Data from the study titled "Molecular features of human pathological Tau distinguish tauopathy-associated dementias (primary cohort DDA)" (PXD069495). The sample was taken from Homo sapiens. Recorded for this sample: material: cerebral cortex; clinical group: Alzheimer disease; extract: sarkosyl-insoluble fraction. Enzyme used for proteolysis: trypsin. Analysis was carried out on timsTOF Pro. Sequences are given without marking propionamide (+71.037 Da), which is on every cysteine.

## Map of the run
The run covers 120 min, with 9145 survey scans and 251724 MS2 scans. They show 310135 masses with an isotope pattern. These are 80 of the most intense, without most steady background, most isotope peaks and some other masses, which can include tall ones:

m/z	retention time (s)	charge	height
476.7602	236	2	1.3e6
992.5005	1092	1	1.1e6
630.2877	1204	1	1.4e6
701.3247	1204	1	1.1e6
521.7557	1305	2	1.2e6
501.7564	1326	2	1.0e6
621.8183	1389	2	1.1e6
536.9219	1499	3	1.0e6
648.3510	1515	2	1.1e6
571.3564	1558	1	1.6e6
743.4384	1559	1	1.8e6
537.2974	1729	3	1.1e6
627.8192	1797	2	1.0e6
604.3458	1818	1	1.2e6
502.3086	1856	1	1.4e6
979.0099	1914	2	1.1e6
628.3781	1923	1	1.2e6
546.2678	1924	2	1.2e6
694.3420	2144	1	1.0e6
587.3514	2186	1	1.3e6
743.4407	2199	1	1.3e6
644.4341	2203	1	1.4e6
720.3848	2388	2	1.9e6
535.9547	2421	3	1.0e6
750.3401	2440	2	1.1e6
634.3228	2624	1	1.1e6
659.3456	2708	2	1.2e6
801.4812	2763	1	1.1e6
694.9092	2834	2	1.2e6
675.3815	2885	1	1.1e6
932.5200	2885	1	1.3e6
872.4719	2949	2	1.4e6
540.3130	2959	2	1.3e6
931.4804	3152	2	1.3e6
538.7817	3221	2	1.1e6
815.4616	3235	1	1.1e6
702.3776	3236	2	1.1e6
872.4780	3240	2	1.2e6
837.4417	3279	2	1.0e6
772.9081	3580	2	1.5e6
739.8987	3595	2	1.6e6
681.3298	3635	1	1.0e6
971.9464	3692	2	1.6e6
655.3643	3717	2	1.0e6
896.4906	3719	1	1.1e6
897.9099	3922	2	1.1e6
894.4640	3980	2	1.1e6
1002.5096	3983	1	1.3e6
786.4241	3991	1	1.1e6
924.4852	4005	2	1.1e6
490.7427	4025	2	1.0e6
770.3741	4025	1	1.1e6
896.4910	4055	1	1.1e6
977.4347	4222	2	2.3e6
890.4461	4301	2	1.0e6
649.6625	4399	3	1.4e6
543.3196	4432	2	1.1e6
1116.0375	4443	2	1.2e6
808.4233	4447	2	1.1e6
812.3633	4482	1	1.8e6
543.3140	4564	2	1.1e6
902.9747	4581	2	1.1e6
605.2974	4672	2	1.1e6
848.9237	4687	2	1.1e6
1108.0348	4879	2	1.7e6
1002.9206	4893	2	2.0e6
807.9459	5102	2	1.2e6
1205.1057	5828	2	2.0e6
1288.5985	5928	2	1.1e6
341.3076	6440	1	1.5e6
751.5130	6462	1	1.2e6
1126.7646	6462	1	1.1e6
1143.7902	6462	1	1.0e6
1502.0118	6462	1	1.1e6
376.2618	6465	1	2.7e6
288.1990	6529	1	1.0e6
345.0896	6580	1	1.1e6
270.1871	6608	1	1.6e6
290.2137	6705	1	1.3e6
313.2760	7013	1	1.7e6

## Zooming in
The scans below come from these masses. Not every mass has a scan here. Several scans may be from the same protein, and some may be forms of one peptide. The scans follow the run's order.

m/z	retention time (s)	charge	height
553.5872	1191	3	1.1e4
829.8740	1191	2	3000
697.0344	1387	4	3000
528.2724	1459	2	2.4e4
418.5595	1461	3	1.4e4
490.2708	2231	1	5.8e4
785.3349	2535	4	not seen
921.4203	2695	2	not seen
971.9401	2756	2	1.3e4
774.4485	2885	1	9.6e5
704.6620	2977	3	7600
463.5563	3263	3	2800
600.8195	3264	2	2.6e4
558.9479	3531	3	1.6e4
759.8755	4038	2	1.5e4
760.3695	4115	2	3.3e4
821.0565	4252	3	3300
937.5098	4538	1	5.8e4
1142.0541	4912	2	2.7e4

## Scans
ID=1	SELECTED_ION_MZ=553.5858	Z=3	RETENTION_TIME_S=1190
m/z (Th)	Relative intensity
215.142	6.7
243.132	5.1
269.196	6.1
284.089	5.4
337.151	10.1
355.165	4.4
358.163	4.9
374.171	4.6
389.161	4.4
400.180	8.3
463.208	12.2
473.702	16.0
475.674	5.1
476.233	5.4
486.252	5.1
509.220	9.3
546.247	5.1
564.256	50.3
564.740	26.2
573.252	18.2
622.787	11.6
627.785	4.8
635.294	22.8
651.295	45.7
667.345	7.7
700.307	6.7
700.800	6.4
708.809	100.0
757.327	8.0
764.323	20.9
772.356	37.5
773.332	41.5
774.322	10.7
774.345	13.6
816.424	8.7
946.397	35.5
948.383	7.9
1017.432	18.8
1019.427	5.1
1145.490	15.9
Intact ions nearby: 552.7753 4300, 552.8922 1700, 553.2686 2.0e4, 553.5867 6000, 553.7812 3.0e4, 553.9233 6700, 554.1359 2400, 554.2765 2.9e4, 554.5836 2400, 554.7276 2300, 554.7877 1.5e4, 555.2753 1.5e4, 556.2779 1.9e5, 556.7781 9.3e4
Sequence: LEDGVQACHATGCGR [0.99]
Protein: IgGFc-binding protein (FCGBP, Q9Y6R7)
Explained peaks: {"215.142": "a2", "243.132": "b2", "358.163": "b3", "389.161": "y3-17", "400.180": "int. DGVQ", "463.208": "y4", "473.702": "y8^2+", "509.220": "y9^2+", "546.247": "y5-18", "564.256": "y5", "564.740": "y10-17^2+", "573.252": "y10^2+", "622.787": "y11^2+", "635.294": "y6", "651.295": "y12^2+", "708.809": "y13^2+", "764.323": "y14-18^2+", "772.356": "y7", "773.332": "y14^2+", "946.397": "y8", "1017.432": "y9", "1145.490": "y10"}

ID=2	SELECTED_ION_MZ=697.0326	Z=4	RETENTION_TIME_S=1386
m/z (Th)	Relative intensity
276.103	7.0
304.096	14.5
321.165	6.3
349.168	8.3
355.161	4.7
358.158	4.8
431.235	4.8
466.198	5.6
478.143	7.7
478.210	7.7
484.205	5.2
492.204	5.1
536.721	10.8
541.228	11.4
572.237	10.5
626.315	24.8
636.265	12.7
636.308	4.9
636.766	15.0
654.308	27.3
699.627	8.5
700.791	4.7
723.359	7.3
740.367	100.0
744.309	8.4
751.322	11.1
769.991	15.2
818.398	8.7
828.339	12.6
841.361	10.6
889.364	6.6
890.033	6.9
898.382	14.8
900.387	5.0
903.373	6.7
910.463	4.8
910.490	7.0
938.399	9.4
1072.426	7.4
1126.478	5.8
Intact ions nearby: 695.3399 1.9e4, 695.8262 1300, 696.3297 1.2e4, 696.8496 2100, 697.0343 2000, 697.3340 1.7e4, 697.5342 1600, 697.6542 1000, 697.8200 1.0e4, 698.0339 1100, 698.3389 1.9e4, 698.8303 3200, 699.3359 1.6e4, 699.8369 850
Sequence: CECGPGGHVTCQEGAACGPHEECR [0.99]
Protein: IgGFc-binding protein (FCGBP, Q9Y6R7)
Explained peaks: {"276.103": "a2", "304.096": "b2", "349.168": "y2", "478.143": "b3", "478.210": "y3", "536.721": "y8^2+", "572.237": "y9^2+", "636.265": "y11^2+", "636.766": "y11^2+ iso1", "699.627": "y18^3+", "700.791": "y12^2+", "744.309": "y5", "769.991": "y21^3+", "841.361": "y6", "898.382": "y7", "1072.426": "y8"}

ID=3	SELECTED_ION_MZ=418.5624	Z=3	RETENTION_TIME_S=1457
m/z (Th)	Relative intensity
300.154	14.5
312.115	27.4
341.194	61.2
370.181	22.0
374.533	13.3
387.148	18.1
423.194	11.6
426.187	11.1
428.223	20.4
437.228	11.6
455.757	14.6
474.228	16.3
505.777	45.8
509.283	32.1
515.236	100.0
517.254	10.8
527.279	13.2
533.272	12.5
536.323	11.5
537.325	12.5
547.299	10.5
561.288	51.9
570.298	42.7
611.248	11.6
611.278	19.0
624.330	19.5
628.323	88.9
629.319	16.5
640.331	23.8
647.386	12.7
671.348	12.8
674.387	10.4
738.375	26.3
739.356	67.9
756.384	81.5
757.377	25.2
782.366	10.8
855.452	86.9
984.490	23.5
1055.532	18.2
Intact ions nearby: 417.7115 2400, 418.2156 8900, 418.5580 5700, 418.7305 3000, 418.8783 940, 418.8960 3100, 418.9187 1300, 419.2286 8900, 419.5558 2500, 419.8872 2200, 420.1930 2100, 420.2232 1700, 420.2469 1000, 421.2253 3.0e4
Sequence: VVAEVQICHGK [0.99]
Protein: IgGFc-binding protein (FCGBP, Q9Y6R7)
Explained peaks: {"300.154": "int. VAE", "312.115": "int. CH", "341.194": "y3", "370.181": "y6-17^2+", "428.223": "y7^2+", "515.236": "y4", "517.254": "b9-17^2+", "628.323": "y5", "739.356": "y6-17", "756.384": "y6", "855.452": "y7", "984.490": "y8", "1055.532": "y9"}

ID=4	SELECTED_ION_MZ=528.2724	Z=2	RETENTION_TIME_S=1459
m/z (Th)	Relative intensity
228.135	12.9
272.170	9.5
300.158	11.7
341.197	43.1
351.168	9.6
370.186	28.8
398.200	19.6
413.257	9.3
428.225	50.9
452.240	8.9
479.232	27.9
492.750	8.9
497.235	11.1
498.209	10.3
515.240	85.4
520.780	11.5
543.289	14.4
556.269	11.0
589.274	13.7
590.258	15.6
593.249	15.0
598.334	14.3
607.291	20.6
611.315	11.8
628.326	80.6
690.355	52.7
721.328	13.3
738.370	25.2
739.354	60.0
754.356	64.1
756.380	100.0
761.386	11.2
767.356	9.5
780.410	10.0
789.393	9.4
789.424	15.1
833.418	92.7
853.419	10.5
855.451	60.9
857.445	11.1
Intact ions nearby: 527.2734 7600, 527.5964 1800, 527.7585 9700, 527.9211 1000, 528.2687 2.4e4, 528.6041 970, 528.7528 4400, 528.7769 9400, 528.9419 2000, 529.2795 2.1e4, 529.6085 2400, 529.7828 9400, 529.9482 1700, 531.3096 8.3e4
Against scan 3, this peptide measures about 198.14 Da lighter. The peaks in common include that scan's y3, y4, y5, y6, y7 and y7^2+.
Sequence: AEVQICHGK [0.99]
Protein: IgGFc-binding protein (FCGBP, Q9Y6R7)
Explained peaks: {"228.135": "int. VQ", "300.158": "b3", "341.197": "y3", "370.186": "y6-17^2+", "428.225": "y7^2+", "492.750": "y8^2+", "498.209": "y4-17", "515.240": "y4", "628.326": "y5", "739.354": "y6-17", "756.380": "y6", "855.451": "y7"}

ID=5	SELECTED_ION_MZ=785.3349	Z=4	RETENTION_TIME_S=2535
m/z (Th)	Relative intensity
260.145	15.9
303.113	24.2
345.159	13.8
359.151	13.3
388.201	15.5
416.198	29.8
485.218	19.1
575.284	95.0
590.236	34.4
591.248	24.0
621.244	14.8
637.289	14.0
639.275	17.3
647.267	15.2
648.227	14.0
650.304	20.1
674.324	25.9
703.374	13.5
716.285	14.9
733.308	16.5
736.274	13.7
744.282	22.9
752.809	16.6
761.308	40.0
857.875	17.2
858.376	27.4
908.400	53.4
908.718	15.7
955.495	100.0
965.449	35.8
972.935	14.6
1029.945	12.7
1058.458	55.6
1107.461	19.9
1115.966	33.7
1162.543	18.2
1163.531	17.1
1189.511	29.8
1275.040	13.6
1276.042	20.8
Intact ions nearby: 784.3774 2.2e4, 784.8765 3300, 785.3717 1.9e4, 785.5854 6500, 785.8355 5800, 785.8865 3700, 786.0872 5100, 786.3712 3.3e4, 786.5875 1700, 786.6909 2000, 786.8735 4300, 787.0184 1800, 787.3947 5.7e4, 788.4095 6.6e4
Sequence: LCGACGNFDGDQTNDWHDSQEKPAMEK [0.99]
Protein: IgGFc-binding protein (FCGBP, Q9Y6R7)
Explained peaks: {"260.145": "a2", "303.113": "int. CGA", "345.159": "b3", "388.201": "a4", "416.198": "b4", "575.284": "y5", "590.236": "b5", "647.267": "b6", "650.304": "y11^2+", "703.374": "y6", "733.308": "a7", "744.282": "b7-17", "761.308": "b7", "857.875": "y14^2+", "858.376": "y14^2+ iso1", "908.400": "y15^2+", "1029.945": "y17^2+", "1058.458": "y18^2+", "1107.461": "y19-17^2+", "1115.966": "y19^2+", "1162.543": "y10", "1189.511": "y20^2+", "1275.040": "y22^2+"}

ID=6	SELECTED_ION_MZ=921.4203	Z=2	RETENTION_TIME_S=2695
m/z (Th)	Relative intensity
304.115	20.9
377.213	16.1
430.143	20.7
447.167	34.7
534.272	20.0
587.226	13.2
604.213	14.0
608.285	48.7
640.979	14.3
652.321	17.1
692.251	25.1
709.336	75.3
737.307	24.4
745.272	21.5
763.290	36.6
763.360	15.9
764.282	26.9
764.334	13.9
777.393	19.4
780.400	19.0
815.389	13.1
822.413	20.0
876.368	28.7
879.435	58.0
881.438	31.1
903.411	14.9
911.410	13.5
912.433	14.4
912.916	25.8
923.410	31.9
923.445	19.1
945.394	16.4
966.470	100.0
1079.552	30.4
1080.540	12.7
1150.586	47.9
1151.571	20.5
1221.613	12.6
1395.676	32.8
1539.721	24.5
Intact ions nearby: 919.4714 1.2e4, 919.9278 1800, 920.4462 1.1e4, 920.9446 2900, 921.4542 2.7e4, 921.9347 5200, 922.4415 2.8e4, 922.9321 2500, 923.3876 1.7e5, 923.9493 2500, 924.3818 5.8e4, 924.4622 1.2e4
Sequence: CQGSCAALSGLTGCTTR [0.99]
Protein: IgGFc-binding protein (FCGBP, Q9Y6R7)
Explained peaks: {"377.213": "y3", "430.143": "b4-17", "447.167": "b4", "608.285": "y5", "692.251": "b6", "709.336": "y6", "745.272": "b7-18", "763.290": "b7", "822.413": "y7", "876.368": "b8", "879.435": "y8", "912.916": "p-17^2+", "945.394": "b9-18", "966.470": "y9", "1079.552": "y10", "1150.586": "y11", "1221.613": "y12", "1395.676": "y13", "1539.721": "y15"}

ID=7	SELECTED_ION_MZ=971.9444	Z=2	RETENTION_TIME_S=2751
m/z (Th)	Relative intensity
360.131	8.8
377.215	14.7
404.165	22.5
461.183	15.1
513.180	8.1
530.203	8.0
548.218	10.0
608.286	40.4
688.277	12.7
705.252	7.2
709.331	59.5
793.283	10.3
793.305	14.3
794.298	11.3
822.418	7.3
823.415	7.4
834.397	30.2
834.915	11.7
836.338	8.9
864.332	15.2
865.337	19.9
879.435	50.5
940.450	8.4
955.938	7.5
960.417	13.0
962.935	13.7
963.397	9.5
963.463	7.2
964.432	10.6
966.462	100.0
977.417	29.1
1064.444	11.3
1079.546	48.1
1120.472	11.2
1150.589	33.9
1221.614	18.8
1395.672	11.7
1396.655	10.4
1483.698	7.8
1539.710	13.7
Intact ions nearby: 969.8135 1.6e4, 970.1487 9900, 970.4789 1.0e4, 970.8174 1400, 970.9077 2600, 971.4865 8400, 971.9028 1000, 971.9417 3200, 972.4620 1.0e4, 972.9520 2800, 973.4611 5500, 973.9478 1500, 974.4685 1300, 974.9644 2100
Compared with scan 6, this peptide measures about 101.05 Da heavier. Shared peaks include scan 6's y7, y8, y9, y10, y11, y12, y13 and y15. Shifted by that mass: that scan's b4 to 548.218 (b5 here), b6 to 793.305 (b7 here), b7 to 864.332 (b8 here), b8 to 977.417 (b9 here).
Sequence: TCQGSCAALSGLTGCTTR [0.99]
Protein: IgGFc-binding protein (FCGBP, Q9Y6R7)
Explained peaks: {"377.215": "y3", "404.165": "b3", "461.183": "b4", "530.203": "b5-18", "548.218": "b5", "608.286": "y5", "709.331": "y6", "793.305": "b7", "822.418": "y7", "823.415": "y7 iso1", "834.397": "y16^2+", "836.338": "a8", "864.332": "b8", "879.435": "y8", "962.935": "p-18^2+", "966.462": "y9", "977.417": "b9", "1064.444": "b10", "1079.546": "y10", "1150.589": "y11", "1221.614": "y12", "1395.672": "y13", "1539.710": "y15"}

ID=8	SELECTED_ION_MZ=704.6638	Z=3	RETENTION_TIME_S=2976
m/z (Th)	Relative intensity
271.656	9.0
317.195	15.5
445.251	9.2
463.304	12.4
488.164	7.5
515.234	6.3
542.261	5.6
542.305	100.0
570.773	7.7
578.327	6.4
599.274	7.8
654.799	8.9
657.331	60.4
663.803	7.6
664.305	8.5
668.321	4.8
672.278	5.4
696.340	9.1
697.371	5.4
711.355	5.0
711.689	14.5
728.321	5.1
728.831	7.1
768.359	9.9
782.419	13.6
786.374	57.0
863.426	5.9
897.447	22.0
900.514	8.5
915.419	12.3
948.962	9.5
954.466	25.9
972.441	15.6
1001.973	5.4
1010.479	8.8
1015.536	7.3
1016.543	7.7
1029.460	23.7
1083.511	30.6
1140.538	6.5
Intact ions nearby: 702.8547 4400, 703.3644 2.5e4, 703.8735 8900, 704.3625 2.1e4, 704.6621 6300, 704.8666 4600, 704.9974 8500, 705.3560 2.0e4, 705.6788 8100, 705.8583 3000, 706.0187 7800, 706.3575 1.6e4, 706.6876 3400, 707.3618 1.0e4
Sequence: no reliable match

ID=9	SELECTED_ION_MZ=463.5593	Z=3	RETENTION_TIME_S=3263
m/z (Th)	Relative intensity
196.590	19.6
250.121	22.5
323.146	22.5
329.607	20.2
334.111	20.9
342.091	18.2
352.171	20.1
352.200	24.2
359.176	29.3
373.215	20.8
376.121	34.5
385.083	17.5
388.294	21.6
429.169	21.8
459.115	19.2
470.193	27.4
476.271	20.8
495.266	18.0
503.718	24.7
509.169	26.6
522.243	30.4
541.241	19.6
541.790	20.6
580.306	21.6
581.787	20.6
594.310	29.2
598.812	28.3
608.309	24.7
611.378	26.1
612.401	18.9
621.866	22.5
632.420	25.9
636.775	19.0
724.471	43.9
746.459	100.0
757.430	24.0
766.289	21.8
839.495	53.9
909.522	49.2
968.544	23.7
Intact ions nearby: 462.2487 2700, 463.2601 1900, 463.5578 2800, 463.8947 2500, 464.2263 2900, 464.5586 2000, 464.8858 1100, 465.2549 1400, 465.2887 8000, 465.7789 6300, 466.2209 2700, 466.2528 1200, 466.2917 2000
Sequence: CDMEDIHTLLK [0.90]
Protein: TBC1 domain family member 4 (TBC1D4, O60343)
Explained peaks: {"541.790": "y9-17^2+", "598.812": "y10-18^2+", "611.378": "y5", "724.471": "y6", "839.495": "y7", "968.544": "y8"}
Probable second peptide in the scan: DSDYYNMLLKK, charge 3, m/z 463.90; its peaks: y3 388.294, y5 632.420, y6 746.459, y7 909.522

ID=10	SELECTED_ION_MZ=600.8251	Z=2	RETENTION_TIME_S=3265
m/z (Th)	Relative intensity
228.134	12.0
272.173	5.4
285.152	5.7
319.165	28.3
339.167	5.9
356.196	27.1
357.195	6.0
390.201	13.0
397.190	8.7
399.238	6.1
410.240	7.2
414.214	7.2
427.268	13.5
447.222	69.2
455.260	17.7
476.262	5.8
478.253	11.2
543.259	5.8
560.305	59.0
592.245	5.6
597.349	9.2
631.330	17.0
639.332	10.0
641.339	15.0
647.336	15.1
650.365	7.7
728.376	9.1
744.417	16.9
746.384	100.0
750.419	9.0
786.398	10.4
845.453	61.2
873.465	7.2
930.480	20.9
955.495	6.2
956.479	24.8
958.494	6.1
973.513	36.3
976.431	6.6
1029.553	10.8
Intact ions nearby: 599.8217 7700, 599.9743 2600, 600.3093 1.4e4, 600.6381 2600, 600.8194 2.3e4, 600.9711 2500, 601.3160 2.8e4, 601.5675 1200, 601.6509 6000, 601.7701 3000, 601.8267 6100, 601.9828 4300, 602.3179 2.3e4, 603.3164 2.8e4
Sequence: AGVQVWLGAN[Deamidated]GK [0.95]
Protein: IgGFc-binding protein (FCGBP, Q9Y6R7)
Explained peaks: {"228.134": "b3", "319.165": "y3", "339.167": "b4-17", "356.196": "b4", "357.195": "int. WLG", "390.201": "y4", "399.238": "int. VWL", "414.214": "int. QVW", "427.268": "a5", "447.222": "y5", "455.260": "b5", "560.305": "y6", "641.339": "b6", "746.384": "y7", "845.453": "y8", "956.479": "y9-17", "973.513": "y9"}

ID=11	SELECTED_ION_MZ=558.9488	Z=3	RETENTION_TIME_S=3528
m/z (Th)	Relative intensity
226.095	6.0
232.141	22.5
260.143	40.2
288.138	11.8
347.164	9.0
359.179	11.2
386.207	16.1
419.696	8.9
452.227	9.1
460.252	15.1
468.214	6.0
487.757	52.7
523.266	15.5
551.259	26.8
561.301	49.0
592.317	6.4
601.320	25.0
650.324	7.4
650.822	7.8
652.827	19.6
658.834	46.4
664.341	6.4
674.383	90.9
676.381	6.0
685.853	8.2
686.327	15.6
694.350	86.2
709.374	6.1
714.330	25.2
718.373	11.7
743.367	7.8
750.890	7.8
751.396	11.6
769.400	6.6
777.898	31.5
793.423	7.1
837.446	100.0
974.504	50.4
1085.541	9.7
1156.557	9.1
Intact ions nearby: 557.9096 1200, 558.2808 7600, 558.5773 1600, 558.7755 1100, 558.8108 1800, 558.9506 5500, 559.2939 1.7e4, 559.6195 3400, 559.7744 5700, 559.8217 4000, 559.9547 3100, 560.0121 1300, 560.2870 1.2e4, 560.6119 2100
Sequence: CLAN[Deamidated]GGIHYITLDGR [0.99]
Protein: IgGFc-binding protein (FCGBP, Q9Y6R7)
Explained peaks: {"232.141": "y2", "260.143": "a2", "288.138": "b2", "347.164": "y3", "359.179": "b3", "419.696": "b8^2+", "460.252": "y4", "487.757": "y8^2+", "561.301": "y5", "592.317": "y11-18^2+", "601.320": "y11^2+", "650.324": "y12-17^2+", "650.822": "y12-17^2+ iso1", "658.834": "y12^2+", "674.383": "y6", "694.350": "y13^2+", "750.890": "y14^2+", "751.396": "y14^2+ iso1", "837.446": "y7", "974.504": "y8"}

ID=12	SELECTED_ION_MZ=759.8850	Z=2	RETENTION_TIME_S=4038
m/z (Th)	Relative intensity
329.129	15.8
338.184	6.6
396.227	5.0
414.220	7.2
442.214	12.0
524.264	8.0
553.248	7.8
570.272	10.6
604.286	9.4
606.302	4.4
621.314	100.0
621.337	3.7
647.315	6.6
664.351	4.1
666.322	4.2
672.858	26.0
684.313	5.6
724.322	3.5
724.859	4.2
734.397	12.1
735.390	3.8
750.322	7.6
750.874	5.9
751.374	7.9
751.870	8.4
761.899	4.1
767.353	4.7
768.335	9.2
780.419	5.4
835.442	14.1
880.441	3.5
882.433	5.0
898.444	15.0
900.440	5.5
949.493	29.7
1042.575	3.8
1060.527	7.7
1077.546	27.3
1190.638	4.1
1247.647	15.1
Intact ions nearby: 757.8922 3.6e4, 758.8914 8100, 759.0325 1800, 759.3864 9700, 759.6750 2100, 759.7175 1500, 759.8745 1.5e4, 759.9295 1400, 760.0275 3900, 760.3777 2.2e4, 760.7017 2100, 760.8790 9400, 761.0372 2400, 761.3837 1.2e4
Sequence: CPGLQNTIPWYR [0.99]
Protein: IgGFc-binding protein (FCGBP, Q9Y6R7)
Explained peaks: {"329.129": "b3", "338.184": "y2", "396.227": "int. PGLQ", "414.220": "a4", "442.214": "b4", "524.264": "y3", "553.248": "b5-17", "570.272": "b5", "604.286": "y4-17", "621.314": "y4", "664.351": "y11-17^2+", "672.858": "y11^2+", "684.313": "b6", "734.397": "y5", "750.874": "p-18^2+", "751.374": "p-17^2+", "751.870": "p-17^2+ iso1", "767.353": "b7-18", "768.335": "b7-17", "835.442": "y6", "880.441": "b8-18", "898.444": "b8", "949.493": "y7", "1060.527": "y8-17", "1077.546": "y8", "1190.638": "y9", "1247.647": "y10"}

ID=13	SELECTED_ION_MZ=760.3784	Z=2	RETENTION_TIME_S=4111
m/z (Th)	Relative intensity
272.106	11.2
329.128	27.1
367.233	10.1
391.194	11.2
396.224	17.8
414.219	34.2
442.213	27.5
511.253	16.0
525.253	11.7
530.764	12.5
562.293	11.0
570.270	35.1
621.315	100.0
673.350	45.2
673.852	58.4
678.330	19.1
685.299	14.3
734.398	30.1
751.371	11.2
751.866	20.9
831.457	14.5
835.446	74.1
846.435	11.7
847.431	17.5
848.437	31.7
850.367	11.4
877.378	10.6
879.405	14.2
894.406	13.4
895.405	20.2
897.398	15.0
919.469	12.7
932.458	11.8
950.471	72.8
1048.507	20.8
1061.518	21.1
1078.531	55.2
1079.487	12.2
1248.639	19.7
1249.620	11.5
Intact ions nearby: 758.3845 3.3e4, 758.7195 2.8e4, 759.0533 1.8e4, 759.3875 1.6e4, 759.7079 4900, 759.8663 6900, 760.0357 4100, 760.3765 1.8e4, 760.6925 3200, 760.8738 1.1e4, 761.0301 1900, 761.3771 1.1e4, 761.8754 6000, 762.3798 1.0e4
Relative to scan 12, the neutral mass is about 0.99 Da heavier. Shared peaks include scan 12's b3, b4, b5, y4, y5 and y6. Shifted by that mass, divided by the ion's charge: scan 12's b6 to 685.299, y7 to 950.471, y8 to 1078.531, y10 to 1248.639, y11^2+ to 673.350.
Sequence: CPGLQN[Deamidated]TIPWYR [0.99]
Protein: IgGFc-binding protein (FCGBP, Q9Y6R7)
Explained peaks: {"272.106": "b2", "329.128": "b3", "396.224": "int. PGLQ", "414.219": "a4", "442.213": "b4", "511.253": "int. PGLQN[Deamidated]", "530.764": "y8-18^2+", "570.270": "b5", "621.315": "y4", "673.350": "y11^2+", "673.852": "y11^2+ iso1", "685.299": "b6", "734.398": "y5", "751.371": "p-18^2+", "835.446": "y6", "932.458": "y7-18", "950.471": "y7", "1078.531": "y8", "1248.639": "y10"}

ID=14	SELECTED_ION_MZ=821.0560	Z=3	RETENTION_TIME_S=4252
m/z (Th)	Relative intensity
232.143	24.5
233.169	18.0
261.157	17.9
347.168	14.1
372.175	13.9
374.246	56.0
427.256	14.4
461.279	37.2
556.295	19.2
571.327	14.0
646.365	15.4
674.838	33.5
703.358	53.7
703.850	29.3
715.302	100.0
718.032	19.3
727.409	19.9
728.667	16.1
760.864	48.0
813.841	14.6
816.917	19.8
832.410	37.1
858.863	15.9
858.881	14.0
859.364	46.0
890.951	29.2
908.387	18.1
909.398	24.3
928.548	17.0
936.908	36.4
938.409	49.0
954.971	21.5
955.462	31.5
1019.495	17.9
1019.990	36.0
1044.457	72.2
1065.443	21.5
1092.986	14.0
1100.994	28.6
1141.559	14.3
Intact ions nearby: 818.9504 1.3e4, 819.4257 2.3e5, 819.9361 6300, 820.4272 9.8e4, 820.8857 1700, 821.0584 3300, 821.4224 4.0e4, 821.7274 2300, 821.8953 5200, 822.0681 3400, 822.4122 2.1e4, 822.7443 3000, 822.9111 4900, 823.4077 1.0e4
Sequence: FLLSQGVCIPVQDCGCTHN[Deamidated]GR [0.90]
Protein: IgGFc-binding protein (FCGBP, Q9Y6R7)
Explained peaks: {"232.143": "y2", "233.169": "a2", "261.157": "b2", "347.168": "y3", "374.246": "b3", "461.279": "b4", "571.327": "b5-18", "646.365": "b6", "715.302": "y12^2+", "727.409": "b7-18", "858.863": "y14^2+", "908.387": "y15^2+", "936.908": "y16^2+", "1044.457": "y18^2+", "1100.994": "y19^2+"}

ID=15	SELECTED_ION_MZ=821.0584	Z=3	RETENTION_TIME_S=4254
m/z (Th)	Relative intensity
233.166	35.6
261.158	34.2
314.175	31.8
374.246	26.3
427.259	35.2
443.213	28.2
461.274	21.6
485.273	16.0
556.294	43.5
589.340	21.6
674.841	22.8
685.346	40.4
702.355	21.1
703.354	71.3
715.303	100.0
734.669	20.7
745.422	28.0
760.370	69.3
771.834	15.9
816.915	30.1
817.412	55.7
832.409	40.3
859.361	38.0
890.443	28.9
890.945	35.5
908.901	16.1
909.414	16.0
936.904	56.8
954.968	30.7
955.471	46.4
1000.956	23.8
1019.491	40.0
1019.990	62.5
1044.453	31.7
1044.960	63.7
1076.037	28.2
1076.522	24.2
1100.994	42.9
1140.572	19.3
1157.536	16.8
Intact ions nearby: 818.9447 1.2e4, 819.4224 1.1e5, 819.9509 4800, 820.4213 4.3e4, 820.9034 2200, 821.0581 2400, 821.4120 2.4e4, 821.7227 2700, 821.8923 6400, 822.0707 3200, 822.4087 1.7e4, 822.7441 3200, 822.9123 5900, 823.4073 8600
The same precursor as scan 14 and at about the same time. Shared peaks include that scan's b2, b3, b4, y12^2+, y16^2+, y18^2+ and y19^2+.
Sequence: FLLSQGVCIPVQDCGCTHN[Deamidated]GR [0.75]; else FLLSQGVCIPVQ[Deamidated]DCGCTHNGR [0.05]
Protein: IgGFc-binding protein (FCGBP, Q9Y6R7), if the peptide is right
Explained peaks, assuming the first: {"233.166": "a2", "261.158": "b2", "374.246": "b3", "461.274": "b4", "589.340": "b5", "715.303": "y12^2+", "745.422": "b7", "771.834": "y13^2+", "936.904": "y16^2+", "1044.453": "y18^2+", "1044.960": "y18^2+ iso1", "1100.994": "y19^2+", "1157.536": "y20^2+"}

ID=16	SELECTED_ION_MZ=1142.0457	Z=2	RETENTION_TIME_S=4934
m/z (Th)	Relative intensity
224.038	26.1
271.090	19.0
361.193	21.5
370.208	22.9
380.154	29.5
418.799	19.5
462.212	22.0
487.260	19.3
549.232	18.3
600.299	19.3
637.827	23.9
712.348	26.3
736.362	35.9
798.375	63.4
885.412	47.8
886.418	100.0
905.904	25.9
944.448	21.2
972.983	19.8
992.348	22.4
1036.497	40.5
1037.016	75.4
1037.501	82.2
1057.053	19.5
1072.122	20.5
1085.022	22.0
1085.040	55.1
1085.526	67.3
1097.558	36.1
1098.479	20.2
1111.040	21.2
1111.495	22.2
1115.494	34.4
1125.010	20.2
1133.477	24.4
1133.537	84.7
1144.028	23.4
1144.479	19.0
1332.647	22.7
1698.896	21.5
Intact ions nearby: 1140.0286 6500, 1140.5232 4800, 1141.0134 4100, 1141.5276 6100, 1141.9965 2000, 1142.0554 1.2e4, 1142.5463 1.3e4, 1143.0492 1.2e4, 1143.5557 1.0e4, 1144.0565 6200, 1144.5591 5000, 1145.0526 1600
Sequence: NPQGPFATCQAVLSPSEYFR [0.90]
Protein: IgGFc-binding protein (FCGBP, Q9Y6R7)
Explained peaks: {"380.154": "b4-17", "712.348": "b7", "798.375": "y6", "885.412": "y7", "886.418": "y15-18^2+", "1036.497": "y18^2+", "1085.022": "y19^2+", "1097.558": "y9", "1098.479": "b10-17", "1115.494": "b10", "1133.537": "p-17^2+"}

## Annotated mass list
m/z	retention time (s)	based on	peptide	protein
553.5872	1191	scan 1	LEDGVQACHATGCGR	FCGBP
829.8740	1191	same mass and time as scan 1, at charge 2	LEDGVQACHATGCGR	FCGBP
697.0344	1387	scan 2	CECGPGGHVTCQEGAACGPHEECR	FCGBP
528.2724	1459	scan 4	AEVQICHGK	FCGBP
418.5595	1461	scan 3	VVAEVQICHGK	FCGBP
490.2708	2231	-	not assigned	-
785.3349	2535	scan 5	LCGACGNFDGDQTNDWHDSQEKPAMEK	FCGBP
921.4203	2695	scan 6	CQGSCAALSGLTGCTTR	FCGBP
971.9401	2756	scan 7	TCQGSCAALSGLTGCTTR	FCGBP
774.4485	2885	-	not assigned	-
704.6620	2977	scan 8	not assigned	-
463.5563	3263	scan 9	CDMEDIHTLLK	TBC1D4
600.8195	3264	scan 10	AGVQVWLGAN[Deamidated]GK	FCGBP
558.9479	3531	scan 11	CLAN[Deamidated]GGIHYITLDGR	FCGBP
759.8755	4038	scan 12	CPGLQNTIPWYR	FCGBP
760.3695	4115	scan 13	CPGLQN[Deamidated]TIPWYR	FCGBP
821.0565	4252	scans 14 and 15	FLLSQGVCIPVQDCGCTHN[Deamidated]GR	FCGBP
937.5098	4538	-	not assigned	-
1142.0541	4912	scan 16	NPQGPFATCQAVLSPSEYFR	FCGBP

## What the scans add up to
- Scans 1, 2, 3, 4, 5, 6, 7, 10, 11, 12, 13, 14 and 16: 12 peptides of IgGFc-binding protein (FCGBP, Q9Y6R7). These scans cover residues 4817-4870, 5055-5074, 5133-5150, 5161-5181, 5265-5287, 5344-5355 and 5368-5394 of its 5405 residues. Scan 15 may belong here too.